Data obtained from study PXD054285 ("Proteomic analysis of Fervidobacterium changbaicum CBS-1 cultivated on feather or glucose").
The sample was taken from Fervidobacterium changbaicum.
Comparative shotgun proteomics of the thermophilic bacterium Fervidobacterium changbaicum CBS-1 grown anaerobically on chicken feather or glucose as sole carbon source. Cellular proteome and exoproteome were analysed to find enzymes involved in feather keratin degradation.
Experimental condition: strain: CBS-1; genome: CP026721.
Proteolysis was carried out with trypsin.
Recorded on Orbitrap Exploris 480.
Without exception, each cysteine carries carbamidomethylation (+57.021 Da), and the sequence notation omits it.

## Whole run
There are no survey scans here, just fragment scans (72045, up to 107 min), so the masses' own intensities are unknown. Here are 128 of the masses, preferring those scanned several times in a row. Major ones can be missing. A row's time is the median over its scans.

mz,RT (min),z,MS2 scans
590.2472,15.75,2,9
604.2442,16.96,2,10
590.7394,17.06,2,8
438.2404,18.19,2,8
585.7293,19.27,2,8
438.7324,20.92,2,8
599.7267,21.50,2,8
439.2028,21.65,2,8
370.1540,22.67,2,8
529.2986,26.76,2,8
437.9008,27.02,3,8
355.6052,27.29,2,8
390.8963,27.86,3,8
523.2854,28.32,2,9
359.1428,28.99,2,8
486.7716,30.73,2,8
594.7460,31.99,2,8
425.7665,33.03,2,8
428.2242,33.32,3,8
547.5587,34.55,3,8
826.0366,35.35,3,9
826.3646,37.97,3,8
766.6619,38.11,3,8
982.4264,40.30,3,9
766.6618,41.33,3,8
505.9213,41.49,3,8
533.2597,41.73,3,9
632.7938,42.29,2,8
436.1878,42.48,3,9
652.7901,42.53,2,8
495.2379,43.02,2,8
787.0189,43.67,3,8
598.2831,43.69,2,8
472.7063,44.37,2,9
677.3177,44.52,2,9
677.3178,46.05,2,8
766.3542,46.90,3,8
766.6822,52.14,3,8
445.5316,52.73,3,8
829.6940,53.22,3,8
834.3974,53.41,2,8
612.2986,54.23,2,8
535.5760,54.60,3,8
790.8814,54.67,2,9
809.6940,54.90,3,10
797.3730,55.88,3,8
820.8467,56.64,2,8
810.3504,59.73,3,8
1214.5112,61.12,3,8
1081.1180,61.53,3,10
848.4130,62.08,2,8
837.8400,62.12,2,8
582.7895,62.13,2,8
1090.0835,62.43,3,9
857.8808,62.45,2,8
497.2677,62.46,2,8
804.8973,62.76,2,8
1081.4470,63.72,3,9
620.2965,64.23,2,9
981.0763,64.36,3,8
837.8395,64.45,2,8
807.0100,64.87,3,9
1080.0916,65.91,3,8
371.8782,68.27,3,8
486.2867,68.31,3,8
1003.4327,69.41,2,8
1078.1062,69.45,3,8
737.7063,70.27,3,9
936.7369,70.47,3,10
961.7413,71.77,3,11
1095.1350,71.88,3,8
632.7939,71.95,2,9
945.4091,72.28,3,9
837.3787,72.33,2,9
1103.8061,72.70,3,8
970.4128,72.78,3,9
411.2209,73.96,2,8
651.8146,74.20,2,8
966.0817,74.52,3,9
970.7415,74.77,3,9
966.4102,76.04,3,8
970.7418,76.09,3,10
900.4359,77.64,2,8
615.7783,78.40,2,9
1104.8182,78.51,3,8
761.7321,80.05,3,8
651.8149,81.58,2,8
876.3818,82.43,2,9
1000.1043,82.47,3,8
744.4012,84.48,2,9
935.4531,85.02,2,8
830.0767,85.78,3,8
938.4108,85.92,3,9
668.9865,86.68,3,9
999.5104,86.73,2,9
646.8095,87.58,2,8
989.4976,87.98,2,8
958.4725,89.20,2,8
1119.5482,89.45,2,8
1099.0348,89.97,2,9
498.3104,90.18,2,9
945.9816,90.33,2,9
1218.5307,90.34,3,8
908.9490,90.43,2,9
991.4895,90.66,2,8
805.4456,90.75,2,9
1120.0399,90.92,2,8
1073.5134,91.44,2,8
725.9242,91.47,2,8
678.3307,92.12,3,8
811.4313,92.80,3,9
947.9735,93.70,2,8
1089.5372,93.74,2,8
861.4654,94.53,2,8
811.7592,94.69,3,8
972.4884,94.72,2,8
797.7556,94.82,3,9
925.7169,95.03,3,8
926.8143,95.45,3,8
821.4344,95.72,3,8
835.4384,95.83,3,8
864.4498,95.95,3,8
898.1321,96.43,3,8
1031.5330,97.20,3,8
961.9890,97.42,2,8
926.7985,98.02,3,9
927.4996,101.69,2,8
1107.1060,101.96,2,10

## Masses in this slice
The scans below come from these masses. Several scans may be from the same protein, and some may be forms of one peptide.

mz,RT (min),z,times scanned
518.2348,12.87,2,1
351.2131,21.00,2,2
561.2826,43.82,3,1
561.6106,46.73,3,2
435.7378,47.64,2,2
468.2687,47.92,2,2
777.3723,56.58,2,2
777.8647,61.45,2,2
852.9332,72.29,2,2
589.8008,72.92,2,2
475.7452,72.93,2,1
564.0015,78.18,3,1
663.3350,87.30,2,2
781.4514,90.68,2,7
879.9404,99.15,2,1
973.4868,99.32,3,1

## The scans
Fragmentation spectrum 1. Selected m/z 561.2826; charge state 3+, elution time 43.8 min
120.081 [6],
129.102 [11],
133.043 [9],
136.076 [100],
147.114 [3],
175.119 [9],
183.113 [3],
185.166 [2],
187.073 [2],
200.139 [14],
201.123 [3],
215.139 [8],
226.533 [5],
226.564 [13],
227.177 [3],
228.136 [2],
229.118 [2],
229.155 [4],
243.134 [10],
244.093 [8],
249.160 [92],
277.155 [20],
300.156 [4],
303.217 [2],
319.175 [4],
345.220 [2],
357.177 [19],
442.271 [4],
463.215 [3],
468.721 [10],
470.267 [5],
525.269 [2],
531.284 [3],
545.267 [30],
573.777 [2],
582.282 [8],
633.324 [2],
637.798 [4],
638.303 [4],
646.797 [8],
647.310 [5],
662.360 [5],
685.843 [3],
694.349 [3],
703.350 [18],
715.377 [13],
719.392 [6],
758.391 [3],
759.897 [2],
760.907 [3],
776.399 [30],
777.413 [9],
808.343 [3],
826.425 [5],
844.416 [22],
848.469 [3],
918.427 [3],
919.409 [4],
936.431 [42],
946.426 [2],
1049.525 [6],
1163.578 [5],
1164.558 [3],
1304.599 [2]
First choice: YILENICGGTSNGRK
Conf.: confident
Alternatives: nothing close
Ion assignments:
129.102 → y1-H2O
133.043 → imm. C(cam)
136.076 → imm. Y
147.114 → y1
200.139 → internal NI-CO
215.139 → internal LE-CO
227.177 → internal IL
228.136 → internal NI
243.134 → internal LE
244.093 → internal EN
249.160 → a2
277.155 → b2
303.217 → y2
357.177 → internal LEN
468.721 → y9++
525.269 → y10++
573.777 → y11-NH3++
582.282 → y11++
633.324 → b5
637.798 → y12-H2O++
638.303 → y12-NH3++
646.797 → y12++
662.360 → y6
694.349 → y13-H2O++
703.350 → y13++
719.392 → y7
758.391 → y8-H2O
759.897 → y14++
776.399 → y8
918.427 → y9-H2O
919.409 → y9-NH3
936.431 → y9
946.426 → b8-NH3
1049.525 → y10
1163.578 → y11
1304.599 → b12-H2O

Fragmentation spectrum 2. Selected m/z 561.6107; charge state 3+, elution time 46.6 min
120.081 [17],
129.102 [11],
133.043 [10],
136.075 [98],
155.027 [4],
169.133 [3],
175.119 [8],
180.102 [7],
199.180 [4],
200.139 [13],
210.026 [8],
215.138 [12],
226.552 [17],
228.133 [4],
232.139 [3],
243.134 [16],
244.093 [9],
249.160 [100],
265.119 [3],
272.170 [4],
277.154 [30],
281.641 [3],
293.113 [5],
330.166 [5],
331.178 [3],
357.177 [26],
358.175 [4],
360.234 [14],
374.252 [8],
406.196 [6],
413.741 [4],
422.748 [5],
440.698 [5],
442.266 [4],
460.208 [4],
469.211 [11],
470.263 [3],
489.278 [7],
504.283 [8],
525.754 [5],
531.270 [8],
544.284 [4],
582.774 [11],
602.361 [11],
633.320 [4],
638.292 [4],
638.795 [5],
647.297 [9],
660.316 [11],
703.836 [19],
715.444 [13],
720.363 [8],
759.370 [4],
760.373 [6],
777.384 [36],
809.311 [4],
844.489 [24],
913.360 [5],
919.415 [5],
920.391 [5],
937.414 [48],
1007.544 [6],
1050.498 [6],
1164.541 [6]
Compared with scan 1, this peptide measures about 0.98 Da heavier. The peaks in common include scan 1's b2 and b5. Moved by the same mass, divided by the ion's charge: that scan's y7 to 720.363, y8 to 777.384, y9 to 937.414, y9++ to 469.211, y10 to 1050.498.
First choice: YILENICGGTSN[Deamidated]GRK
Conf.: probable
Alternatives: nothing close
Ion assignments:
129.102 → y1-H2O
133.043 → imm. C(cam)
136.075 → imm. Y
200.139 → internal NI-CO
215.138 → internal LE-CO
228.133 → internal NI
243.134 → internal LE
244.093 → internal EN
249.160 → a2
277.154 → b2
357.177 → internal LEN
360.234 → y3
460.208 → y9-H2O++
469.211 → y9++
470.263 → internal ILEN
525.754 → y10++
544.284 → y5-H2O
582.774 → y11++
633.320 → b5
638.292 → y12-H2O++
638.795 → y12-H2O++ 13C
647.297 → y12++
703.836 → y13++
720.363 → y7
759.370 → y8-H2O
760.373 → y14++
777.384 → y8
920.391 → y9-NH3
937.414 → y9
1050.498 → y10
1164.541 → y11

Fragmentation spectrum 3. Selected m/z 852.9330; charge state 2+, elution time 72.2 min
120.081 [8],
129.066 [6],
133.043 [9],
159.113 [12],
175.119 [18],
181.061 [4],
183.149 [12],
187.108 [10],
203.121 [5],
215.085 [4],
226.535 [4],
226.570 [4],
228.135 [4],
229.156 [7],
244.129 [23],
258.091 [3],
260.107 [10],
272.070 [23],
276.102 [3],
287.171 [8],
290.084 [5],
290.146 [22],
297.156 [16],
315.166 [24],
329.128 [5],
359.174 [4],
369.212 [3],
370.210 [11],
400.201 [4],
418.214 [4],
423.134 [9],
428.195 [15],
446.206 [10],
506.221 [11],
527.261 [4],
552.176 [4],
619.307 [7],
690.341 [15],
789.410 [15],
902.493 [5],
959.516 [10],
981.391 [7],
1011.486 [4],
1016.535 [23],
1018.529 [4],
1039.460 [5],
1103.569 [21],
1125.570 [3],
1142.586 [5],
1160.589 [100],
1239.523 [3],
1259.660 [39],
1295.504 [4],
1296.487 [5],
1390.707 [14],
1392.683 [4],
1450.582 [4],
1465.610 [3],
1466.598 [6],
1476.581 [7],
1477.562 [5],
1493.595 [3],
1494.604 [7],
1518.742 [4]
First choice: SVGAMVGSGGIVAITDDR
Conf.: confident
Alternatives: nothing close
Ion assignments:
129.066 → internal GA
159.113 → a2
175.119 → y1
187.108 → b2
228.135 → internal VGA
244.129 → b3
260.107 → internal GAM
287.171 → a4
290.146 → y2
297.156 → b4-H2O
315.166 → b4
359.174 → internal VGAM
418.214 → a5
428.195 → b5-H2O
446.206 → b5
506.221 → y4
527.261 → b6-H2O
619.307 → y5
690.341 → y6
789.410 → y7
902.493 → y8
959.516 → y9
1016.535 → y10
1103.569 → y11
1142.586 → y12-H2O
1160.589 → y12
1259.660 → y13
1390.707 → y14

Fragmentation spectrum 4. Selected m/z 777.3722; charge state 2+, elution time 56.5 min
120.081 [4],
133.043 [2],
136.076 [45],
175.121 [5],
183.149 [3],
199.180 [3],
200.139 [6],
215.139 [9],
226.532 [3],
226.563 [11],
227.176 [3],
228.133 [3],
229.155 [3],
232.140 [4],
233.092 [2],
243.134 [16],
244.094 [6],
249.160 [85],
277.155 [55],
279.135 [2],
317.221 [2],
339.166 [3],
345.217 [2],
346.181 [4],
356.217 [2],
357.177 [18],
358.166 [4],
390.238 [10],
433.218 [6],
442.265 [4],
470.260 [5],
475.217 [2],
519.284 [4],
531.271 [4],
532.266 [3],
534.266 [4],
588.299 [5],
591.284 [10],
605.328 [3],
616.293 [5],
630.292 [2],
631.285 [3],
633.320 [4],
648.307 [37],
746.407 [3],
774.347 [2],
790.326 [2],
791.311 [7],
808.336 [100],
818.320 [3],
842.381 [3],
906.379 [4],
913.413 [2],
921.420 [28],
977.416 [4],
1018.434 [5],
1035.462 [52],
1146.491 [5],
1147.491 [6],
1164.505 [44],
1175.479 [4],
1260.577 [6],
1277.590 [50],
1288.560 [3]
Relative to scan 1, the neutral mass is about 128.10 Da lighter. The peaks in common include scan 1's b2 and b5. Shifted by that mass: scan 1's y2 to 175.121 (y1 here), y6 to 534.266 (y5 here), y7 to 591.284 (y6 here), y8 to 648.307 (y7 here), y9 to 808.336 (y8 here).
First choice: YILENICGGTSNGR
Conf.: confident
Alternatives: nothing close
Ion assignments:
133.043 → imm. C(cam)
136.076 → imm. Y
175.121 → y1
199.180 → internal IL-CO
200.139 → internal NI-CO
215.139 → internal LE-CO
227.176 → internal IL
228.133 → internal NI
232.140 → y2
243.134 → internal LE
244.094 → internal EN
249.160 → a2
277.155 → b2
339.166 → internal LEN-H2O
346.181 → y3
356.217 → internal ILE
357.177 → internal LEN
390.238 → b3
433.218 → y4
470.260 → internal ILEN
519.284 → b4
534.266 → y5
591.284 → y6
605.328 → a5
616.293 → b5-NH3
630.292 → y7-H2O
631.285 → y7-NH3
633.320 → b5
648.307 → y7
746.407 → b6
790.326 → y8-H2O
791.311 → y8-NH3
808.336 → y8
921.420 → y9
1018.434 → y10-NH3
1035.462 → y10
1146.491 → y11-H2O
1147.491 → y11-NH3
1164.505 → y11
1260.577 → y12-NH3
1277.590 → y12

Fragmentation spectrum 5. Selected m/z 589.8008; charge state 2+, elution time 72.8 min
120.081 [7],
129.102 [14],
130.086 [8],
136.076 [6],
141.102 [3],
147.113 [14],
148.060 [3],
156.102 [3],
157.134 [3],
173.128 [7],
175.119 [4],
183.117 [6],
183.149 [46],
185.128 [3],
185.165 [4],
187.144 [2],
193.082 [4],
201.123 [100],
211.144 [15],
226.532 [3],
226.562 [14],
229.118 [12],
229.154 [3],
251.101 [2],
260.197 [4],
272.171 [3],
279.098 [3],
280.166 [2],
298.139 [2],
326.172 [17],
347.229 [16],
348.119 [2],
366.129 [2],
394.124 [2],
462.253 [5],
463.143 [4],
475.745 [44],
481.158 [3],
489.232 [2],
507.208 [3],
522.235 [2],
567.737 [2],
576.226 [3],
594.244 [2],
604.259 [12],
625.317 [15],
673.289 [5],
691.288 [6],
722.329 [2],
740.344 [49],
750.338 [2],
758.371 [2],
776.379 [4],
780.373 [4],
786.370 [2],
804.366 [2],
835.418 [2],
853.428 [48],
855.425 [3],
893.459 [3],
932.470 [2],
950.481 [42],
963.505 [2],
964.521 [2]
First choice: DLPLDYDSLK
Conf.: confident
Alternatives: nothing close
Ion assignments:
129.102 → y1-H2O
130.086 → y1-NH3
136.076 → imm. Y
147.113 → y1
183.149 → internal LP-CO
201.123 → a2
211.144 → internal LP
229.118 → b2
251.101 → internal DY-CO
260.197 → y2
279.098 → internal DY
326.172 → b3
347.229 → y3
348.119 → internal YDS-H2O
366.129 → internal YDS
394.124 → internal DYD
462.253 → y4
475.745 → y8++
481.158 → internal DYDS
489.232 → internal PLDY
507.208 → internal LDYD
604.259 → internal PLDYD
625.317 → y5
691.288 → internal PLDYDS
722.329 → y6-H2O
740.344 → y6
835.418 → y7-H2O
853.428 → y7
932.470 → y8-H2O
950.481 → y8

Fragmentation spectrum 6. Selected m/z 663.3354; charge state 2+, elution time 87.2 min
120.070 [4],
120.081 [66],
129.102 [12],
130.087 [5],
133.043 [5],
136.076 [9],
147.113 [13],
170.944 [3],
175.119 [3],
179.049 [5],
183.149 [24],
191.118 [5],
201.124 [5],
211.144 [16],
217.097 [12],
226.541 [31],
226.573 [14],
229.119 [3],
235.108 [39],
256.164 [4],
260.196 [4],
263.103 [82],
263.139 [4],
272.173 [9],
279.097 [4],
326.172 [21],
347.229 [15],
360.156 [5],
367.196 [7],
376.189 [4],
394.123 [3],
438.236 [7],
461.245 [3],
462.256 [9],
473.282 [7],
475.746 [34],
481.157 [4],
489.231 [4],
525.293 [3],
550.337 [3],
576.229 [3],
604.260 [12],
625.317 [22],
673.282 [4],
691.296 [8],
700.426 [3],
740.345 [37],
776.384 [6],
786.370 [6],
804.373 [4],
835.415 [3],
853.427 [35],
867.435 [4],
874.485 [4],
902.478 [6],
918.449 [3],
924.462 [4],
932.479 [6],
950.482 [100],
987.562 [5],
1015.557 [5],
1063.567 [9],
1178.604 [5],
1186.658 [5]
Compared with scan 5, the neutral mass is about 147.07 Da heavier. The peaks in common include scan 5's y2, y3, y4, y5, y6, y7, y8 and y8++. Moved by the same mass: scan 5's b2 to 376.189 (b3 here).
First choice: FDLPLDYDSLK
Conf.: confident
Alternatives: nothing close
Ion assignments:
120.081 → imm. F
129.102 → y1-H2O
130.087 → y1-NH3
136.076 → imm. Y
147.113 → y1
183.149 → internal LP-CO
201.124 → internal SL
211.144 → internal LP
229.119 → internal DL
235.108 → a2
260.196 → y2
263.103 → b2
279.097 → internal DY
326.172 → internal DLP
347.229 → y3
376.189 → b3
394.123 → internal DYD
462.256 → y4
475.746 → y8++
481.157 → internal DYDS
489.231 → internal PLDY
604.260 → internal PLDYD
625.317 → y5
691.296 → internal PLDYDS
740.345 → y6
835.415 → y7-H2O
853.427 → y7
932.479 → y8-H2O
950.482 → y8
1063.567 → y9
1178.604 → y10

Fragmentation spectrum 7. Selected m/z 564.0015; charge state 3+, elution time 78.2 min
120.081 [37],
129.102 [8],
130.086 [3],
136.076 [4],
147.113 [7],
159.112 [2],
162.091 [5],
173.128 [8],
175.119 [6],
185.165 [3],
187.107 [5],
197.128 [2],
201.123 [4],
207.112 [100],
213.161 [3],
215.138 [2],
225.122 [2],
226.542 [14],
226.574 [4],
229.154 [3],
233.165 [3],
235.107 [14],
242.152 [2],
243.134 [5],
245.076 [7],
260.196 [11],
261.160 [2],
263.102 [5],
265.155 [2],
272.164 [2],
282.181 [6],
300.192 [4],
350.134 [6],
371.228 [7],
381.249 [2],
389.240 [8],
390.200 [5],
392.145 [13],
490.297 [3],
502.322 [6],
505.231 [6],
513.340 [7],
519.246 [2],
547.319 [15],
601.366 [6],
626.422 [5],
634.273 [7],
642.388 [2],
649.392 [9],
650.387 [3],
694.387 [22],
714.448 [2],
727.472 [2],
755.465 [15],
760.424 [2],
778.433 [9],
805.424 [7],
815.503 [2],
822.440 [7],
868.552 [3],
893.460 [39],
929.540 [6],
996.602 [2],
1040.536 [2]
First choice: KLTGIIEIQFGTTIR
Conf.: possible
Alternatives: KLTGIIEIQFGTTLR - possible
Ion assignments, assuming the first:
120.081 → imm. F
175.119 → y1
265.155 → y5-H2O++
490.297 → y4
513.340 → b5
547.319 → y5
626.422 → b6
694.387 → y6
727.472 → a7
755.465 → b7
805.424 → y7-NH3
822.440 → y7
868.552 → b8
996.602 → b9

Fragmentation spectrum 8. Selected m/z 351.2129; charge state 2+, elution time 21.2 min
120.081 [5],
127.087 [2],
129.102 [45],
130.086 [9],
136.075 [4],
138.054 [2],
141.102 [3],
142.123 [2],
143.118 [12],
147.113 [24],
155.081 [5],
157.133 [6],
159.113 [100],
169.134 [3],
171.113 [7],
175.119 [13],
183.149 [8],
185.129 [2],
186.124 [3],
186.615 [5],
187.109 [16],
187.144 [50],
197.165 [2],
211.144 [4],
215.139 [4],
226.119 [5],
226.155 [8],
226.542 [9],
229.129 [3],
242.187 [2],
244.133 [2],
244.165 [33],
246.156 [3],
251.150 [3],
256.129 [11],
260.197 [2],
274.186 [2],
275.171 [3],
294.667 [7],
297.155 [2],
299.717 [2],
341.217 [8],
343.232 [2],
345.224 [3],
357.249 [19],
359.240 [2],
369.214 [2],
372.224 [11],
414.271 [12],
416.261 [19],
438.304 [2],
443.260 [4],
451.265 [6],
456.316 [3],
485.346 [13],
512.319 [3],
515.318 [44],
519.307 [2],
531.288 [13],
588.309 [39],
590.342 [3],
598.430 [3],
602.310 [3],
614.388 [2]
First choice: SVTGPLK
Conf.: confident
Alternatives: nothing close
Ion assignments:
129.102 → y1-H2O
130.086 → y1-NH3
147.113 → y1
159.113 → a2
187.109 → b2
242.187 → y2-H2O
256.129 → internal TGP
260.197 → y2
357.249 → y3
369.214 → internal TGPL
414.271 → y4
515.318 → y5
614.388 → y6

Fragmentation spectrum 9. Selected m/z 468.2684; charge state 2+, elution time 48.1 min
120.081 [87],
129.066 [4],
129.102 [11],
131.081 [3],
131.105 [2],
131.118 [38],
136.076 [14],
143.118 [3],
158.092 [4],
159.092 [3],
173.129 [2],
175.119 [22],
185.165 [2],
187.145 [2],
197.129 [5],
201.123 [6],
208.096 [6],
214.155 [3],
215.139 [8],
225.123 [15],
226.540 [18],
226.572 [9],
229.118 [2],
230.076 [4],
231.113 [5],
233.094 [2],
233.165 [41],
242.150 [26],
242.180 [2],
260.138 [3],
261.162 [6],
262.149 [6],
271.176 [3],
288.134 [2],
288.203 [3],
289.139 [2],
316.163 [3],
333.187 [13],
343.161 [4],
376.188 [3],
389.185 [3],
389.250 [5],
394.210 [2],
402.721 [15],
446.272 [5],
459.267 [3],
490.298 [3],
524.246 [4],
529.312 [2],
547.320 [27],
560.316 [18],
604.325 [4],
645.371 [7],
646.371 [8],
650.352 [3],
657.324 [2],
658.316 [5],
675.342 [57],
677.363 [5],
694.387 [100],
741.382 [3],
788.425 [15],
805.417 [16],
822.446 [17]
First choice: IQFGTTIR
Conf.: possible
Alternatives: IQFGTTLR - possible
Ion assignments, assuming the first:
120.081 → imm. F
158.092 → y1-NH3
175.119 → y1
187.145 → internal TI-CO
197.129 → internal TI-H2O
214.155 → a2
215.139 → internal TI
225.123 → b2-NH3
242.150 → b2
271.176 → y2-NH3
288.203 → y2
389.250 → y3
402.721 → y7-H2O++
459.267 → parent-H2O++
490.298 → y4
529.312 → y5-H2O
547.320 → y5
677.363 → y6-NH3
694.387 → y6
805.417 → y7-NH3
822.446 → y7

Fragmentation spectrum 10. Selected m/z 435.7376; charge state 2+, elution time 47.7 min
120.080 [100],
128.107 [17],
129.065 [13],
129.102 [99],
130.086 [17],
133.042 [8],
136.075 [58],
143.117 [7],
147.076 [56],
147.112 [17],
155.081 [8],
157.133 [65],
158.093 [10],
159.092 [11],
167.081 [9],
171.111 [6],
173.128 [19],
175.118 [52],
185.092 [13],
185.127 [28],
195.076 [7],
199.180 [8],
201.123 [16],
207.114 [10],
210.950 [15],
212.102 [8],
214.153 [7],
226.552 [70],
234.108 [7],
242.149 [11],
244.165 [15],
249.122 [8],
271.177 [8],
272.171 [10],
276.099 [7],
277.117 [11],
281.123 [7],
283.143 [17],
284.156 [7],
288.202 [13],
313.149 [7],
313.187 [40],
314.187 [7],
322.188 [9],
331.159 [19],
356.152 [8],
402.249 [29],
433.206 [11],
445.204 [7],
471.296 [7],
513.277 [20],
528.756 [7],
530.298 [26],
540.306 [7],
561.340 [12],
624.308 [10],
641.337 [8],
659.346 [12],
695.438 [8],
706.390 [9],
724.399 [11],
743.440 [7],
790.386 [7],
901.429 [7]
First choice: AIQIGGPSGA
Conf.: confident
Alternatives: nothing close
Ion assignments:
129.065 → y2-H2O
147.076 → y2
157.133 → a2
185.127 → b2
212.102 → internal GGP
234.108 → y3
313.149 → y4-H2O
313.187 → b3
331.159 → y4
445.204 → y6
540.306 → b6
706.390 → b8-H2O
724.399 → b8

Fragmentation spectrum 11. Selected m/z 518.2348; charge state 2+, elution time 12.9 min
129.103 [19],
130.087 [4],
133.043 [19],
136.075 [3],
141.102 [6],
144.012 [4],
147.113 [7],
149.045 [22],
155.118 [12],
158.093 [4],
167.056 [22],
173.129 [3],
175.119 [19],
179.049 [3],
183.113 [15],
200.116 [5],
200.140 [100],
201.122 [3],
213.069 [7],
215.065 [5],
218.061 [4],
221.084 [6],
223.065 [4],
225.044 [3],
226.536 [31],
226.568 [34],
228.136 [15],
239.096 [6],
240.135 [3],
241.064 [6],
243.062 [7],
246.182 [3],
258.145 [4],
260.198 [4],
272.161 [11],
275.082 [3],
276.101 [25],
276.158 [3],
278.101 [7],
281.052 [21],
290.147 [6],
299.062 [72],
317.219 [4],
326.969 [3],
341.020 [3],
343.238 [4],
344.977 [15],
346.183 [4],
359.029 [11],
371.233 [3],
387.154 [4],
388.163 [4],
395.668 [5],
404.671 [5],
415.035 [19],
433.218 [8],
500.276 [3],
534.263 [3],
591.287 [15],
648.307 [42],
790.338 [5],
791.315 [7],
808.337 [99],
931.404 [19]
Relative to scan 4, the neutral mass is about 518.27 Da lighter. The peaks in common include scan 4's y1, y3, y4, y5, y6, y7 and y8. Shifted by that mass: scan 4's b6 to 228.136 (b2 here).
First choice: NICGGTSNGR
Conf.: confident
Alternatives: nothing close
Ion assignments:
133.043 → imm. C(cam)
158.093 → y1-NH3
175.119 → y1
200.140 → a2
228.136 → b2
275.082 → internal CGG
346.183 → y3
388.163 → b3
395.668 → y8-H2O++
404.671 → y8++
433.218 → y4
534.263 → y5
591.287 → y6
648.307 → y7
790.338 → y8-H2O
791.315 → y8-NH3
808.337 → y8

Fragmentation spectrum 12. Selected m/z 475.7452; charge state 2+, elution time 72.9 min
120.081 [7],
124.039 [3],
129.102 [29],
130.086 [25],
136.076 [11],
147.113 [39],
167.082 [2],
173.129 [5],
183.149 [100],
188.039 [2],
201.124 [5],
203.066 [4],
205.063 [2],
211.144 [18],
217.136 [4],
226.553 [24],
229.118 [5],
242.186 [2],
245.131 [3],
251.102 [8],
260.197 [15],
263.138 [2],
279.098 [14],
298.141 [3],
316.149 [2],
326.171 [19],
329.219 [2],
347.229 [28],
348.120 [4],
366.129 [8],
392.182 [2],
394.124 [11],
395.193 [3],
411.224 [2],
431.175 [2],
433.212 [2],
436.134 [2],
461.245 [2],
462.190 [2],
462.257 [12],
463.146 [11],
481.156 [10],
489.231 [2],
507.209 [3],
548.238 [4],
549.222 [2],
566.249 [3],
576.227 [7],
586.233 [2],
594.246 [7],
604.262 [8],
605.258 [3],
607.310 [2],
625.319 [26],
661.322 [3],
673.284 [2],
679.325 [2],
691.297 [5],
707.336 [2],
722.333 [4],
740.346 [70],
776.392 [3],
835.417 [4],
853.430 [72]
Compared with scan 5, the neutral mass is about 228.11 Da lighter. Shared peaks include that scan's y1, y2, y3, y4, y5, y6 and y7.
First choice: PLDYDSLK
Conf.: confident
Alternatives: nothing close
Ion assignments:
129.102 → y1-H2O
130.086 → y1-NH3
136.076 → imm. Y
147.113 → y1
173.129 → internal SL-CO
183.149 → a2
201.124 → internal SL
203.066 → internal DS
211.144 → b2
229.118 → internal LD
242.186 → y2-H2O
251.102 → internal DY-CO
260.197 → y2
279.098 → internal DY
298.141 → internal DSL-H2O
316.149 → internal DSL
326.171 → b3
329.219 → y3-H2O
347.229 → y3
348.120 → internal YDS-H2O
366.129 → internal YDS
392.182 → internal LDY
394.124 → internal DYD
462.257 → y4
481.156 → internal DYDS
489.231 → b4
507.209 → internal LDYD
604.262 → b5
607.310 → y5-H2O
625.319 → y5
673.284 → b6-H2O
691.297 → b6
722.333 → y6-H2O
740.346 → y6
835.417 → y7-H2O
853.430 → y7

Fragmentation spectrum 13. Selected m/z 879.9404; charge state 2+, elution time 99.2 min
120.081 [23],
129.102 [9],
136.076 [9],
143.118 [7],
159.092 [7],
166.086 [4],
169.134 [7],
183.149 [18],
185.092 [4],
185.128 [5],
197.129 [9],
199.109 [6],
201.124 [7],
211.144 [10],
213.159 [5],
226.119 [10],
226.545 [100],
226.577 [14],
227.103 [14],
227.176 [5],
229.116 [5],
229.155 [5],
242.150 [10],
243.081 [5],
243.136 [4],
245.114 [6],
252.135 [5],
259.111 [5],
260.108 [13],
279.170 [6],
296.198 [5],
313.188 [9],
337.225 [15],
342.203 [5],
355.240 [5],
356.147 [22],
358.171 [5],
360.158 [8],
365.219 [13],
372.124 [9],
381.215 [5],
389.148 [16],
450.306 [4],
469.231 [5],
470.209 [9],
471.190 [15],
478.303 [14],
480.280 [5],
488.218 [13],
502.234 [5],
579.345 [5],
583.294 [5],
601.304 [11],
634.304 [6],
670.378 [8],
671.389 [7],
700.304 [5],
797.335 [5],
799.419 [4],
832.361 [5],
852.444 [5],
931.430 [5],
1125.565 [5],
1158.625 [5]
First choice: AIQIGGPSGACLPEELF
Conf.: likely
Alternatives: nothing close
Ion assignments:
120.081 → imm. F
166.086 → y1
185.128 → b2
279.170 → y2
313.188 → b3
634.304 → y5
852.444 → b10
1125.565 → b12

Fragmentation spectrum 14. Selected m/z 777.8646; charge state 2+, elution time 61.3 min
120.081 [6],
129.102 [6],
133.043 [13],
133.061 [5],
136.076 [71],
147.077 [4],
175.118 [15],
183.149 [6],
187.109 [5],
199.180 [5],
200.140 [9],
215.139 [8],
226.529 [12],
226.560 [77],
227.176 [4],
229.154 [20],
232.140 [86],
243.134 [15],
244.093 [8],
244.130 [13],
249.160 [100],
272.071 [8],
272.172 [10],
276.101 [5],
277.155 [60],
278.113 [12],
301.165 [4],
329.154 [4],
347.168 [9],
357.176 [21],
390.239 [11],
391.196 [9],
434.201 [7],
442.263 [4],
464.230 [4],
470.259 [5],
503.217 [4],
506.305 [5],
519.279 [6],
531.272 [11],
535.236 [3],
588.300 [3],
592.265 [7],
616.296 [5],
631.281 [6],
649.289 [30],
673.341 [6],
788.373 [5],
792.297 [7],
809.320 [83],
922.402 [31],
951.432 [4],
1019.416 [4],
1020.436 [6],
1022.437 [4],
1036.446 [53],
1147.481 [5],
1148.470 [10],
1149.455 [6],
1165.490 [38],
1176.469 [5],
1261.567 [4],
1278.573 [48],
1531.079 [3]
Against scan 4, the neutral mass is about 0.98 Da heavier. Recurring here: that scan's b2, b3, b4, y1 and y2. Shifted by that mass: scan 4's y3 to 347.168, y4 to 434.201, y6 to 592.265, y7 to 649.289, y8 to 809.320.
First choice: YILENICGGTSN[Deamidated]GR
Conf.: confident
Alternatives: nothing close
Ion assignments:
133.043 → imm. C(cam)
136.076 → imm. Y
175.118 → y1
199.180 → internal IL-CO
215.139 → internal LE-CO
227.176 → internal IL
232.140 → y2
243.134 → internal LE
244.093 → internal EN
249.160 → a2
277.155 → b2
329.154 → y3-H2O
347.168 → y3
357.176 → internal LEN
390.239 → b3
434.201 → y4
470.259 → internal ILEN
519.279 → b4
592.265 → y6
616.296 → b5-NH3
631.281 → y7-H2O
649.289 → y7
792.297 → y8-NH3
809.320 → y8
922.402 → y9
1019.416 → y10-NH3
1036.446 → y10
1147.481 → y11-H2O
1148.470 → y11-NH3
1165.490 → y11
1278.573 → y12

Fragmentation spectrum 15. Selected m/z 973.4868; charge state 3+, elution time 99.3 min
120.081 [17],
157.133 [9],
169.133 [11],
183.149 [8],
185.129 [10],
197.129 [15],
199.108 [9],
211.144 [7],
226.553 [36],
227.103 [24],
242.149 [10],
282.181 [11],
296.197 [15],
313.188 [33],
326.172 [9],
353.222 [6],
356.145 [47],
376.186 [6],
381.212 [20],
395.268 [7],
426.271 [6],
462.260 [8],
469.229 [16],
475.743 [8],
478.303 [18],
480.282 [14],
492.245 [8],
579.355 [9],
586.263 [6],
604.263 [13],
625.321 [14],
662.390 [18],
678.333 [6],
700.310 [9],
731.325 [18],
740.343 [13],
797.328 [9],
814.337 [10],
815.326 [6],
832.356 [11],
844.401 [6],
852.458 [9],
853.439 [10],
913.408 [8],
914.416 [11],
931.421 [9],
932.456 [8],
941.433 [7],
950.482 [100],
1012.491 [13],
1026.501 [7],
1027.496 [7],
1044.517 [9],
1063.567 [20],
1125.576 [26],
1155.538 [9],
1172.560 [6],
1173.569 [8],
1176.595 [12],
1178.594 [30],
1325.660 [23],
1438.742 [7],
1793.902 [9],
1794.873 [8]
Relative to scan 6, the neutral mass is about 1592.78 Da heavier. Shared peaks include scan 6's y4, y5, y6, y7, y8, y8++, y9 and y10.
First choice: AIQIGGPSGACLPEELFDLPLDYDSLK
Conf.: confident
Alternatives: nothing close
Ion assignments:
120.081 → imm. F
157.133 → a2
183.149 → internal LP-CO
185.129 → b2
199.108 → internal PE-CO
211.144 → internal LP
227.103 → internal PE
242.149 → internal IQ
313.188 → b3
326.172 → internal DLP
356.145 → internal PEE
376.186 → internal LFD
426.271 → b4
462.260 → y4
469.229 → internal LPEE
475.743 → y8++
586.263 → internal PSGACL
604.263 → internal PLDYD
625.321 → y5
731.325 → internal PEELFD
740.343 → y6
852.458 → b10
853.439 → y7
950.482 → y8
1012.491 → b11
1063.567 → y9
1125.576 → b12
1178.594 → y10
1325.660 → y11
1438.742 → y12
1793.902 → y15

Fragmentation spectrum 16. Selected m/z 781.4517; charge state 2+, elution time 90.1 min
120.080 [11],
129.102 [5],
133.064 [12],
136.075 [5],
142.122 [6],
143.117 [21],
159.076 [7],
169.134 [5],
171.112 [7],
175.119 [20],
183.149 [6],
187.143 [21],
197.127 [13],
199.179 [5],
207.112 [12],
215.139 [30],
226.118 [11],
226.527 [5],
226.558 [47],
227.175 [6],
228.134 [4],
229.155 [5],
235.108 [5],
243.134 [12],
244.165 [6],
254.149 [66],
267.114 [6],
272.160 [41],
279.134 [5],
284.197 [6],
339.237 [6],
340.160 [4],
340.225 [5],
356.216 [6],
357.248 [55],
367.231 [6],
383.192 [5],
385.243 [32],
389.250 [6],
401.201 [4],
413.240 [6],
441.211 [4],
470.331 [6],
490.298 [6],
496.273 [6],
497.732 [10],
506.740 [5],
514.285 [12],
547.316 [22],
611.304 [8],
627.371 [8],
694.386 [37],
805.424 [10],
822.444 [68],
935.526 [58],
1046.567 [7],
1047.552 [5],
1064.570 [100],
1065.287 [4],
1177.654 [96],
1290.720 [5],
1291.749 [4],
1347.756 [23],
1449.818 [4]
First choice: LTGIIEIQFGTTIR
Conf.: possible
Alternatives: LTGIIEIQFGTTLR - possible
Ion assignments, assuming the first:
120.080 → imm. F
143.117 → internal GI-CO
159.076 → internal TG
171.112 → internal GI
175.119 → y1
187.143 → a2
197.127 → b2-H2O
199.179 → internal II-CO
215.139 → b2
227.175 → internal II
243.134 → internal IE
244.165 → a3
254.149 → b3-H2O
272.160 → b3
284.197 → internal GII
356.216 → internal IIE
357.248 → a4
367.231 → b4-H2O
385.243 → b4
389.250 → y3
413.240 → internal GIIE
490.298 → y4
547.316 → y5
627.371 → b6
694.386 → y6
805.424 → y7-NH3
822.444 → y7
935.526 → y8
1046.567 → y9-H2O
1047.552 → y9-NH3
1064.570 → y9
1177.654 → y10
1347.756 → y12

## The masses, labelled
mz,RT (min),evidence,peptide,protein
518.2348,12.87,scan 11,NICGGTSNGR,4Fe-4S dicluster domain-containing protein (A0ABX5QUE9)
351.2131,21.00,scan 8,SVTGPLK,4Fe-4S dicluster domain-containing protein (A0ABX5QUE9)
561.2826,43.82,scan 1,YILENICGGTSNGRK,4Fe-4S dicluster domain-containing protein (A0ABX5QUE9)
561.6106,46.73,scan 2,YILENICGGTSN[Deamidated]GRK,4Fe-4S dicluster domain-containing protein (A0ABX5QUE9)
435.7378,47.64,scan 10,AIQIGGPSGA,4Fe-4S dicluster domain-containing protein (A0ABX5QUE9)
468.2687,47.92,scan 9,IQFGTTIR (I or L uncertain),4Fe-4S dicluster domain-containing protein (A0ABX5QUE9)
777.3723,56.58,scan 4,YILENICGGTSNGR,4Fe-4S dicluster domain-containing protein (A0ABX5QUE9)
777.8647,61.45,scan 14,YILENICGGTSN[Deamidated]GR,4Fe-4S dicluster domain-containing protein (A0ABX5QUE9)
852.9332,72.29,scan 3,SVGAMVGSGGIVAITDDR,4Fe-4S dicluster domain-containing protein (A0ABX5QUE9)
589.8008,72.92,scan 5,DLPLDYDSLK,4Fe-4S dicluster domain-containing protein (A0ABX5QUE9)
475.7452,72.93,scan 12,PLDYDSLK,4Fe-4S dicluster domain-containing protein (A0ABX5QUE9)
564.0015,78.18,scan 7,KLTGIIEIQFGTTIR (I or L uncertain),4Fe-4S dicluster domain-containing protein (A0ABX5QUE9)
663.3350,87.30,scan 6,FDLPLDYDSLK,4Fe-4S dicluster domain-containing protein (A0ABX5QUE9)
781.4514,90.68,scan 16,LTGIIEIQFGTTIR (I or L uncertain),4Fe-4S dicluster domain-containing protein (A0ABX5QUE9)
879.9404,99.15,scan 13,AIQIGGPSGACLPEELF (uncertain),"4Fe-4S dicluster domain-containing protein (A0ABX5QUE9), if the peptide is right"
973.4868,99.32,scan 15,AIQIGGPSGACLPEELFDLPLDYDSLK,4Fe-4S dicluster domain-containing protein (A0ABX5QUE9)

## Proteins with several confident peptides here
- Scans 1, 2, 3, 4, 5, 6, 7, 8, 9, 10, 11, 12, 14, 15 and 16: 13 peptides of 4Fe-4S dicluster domain-containing protein (CBS1_01715, A0ABX5QUE9). These scans cover residues 382-417 and 420-464 of its 624 residues. Scan 13 may belong here too.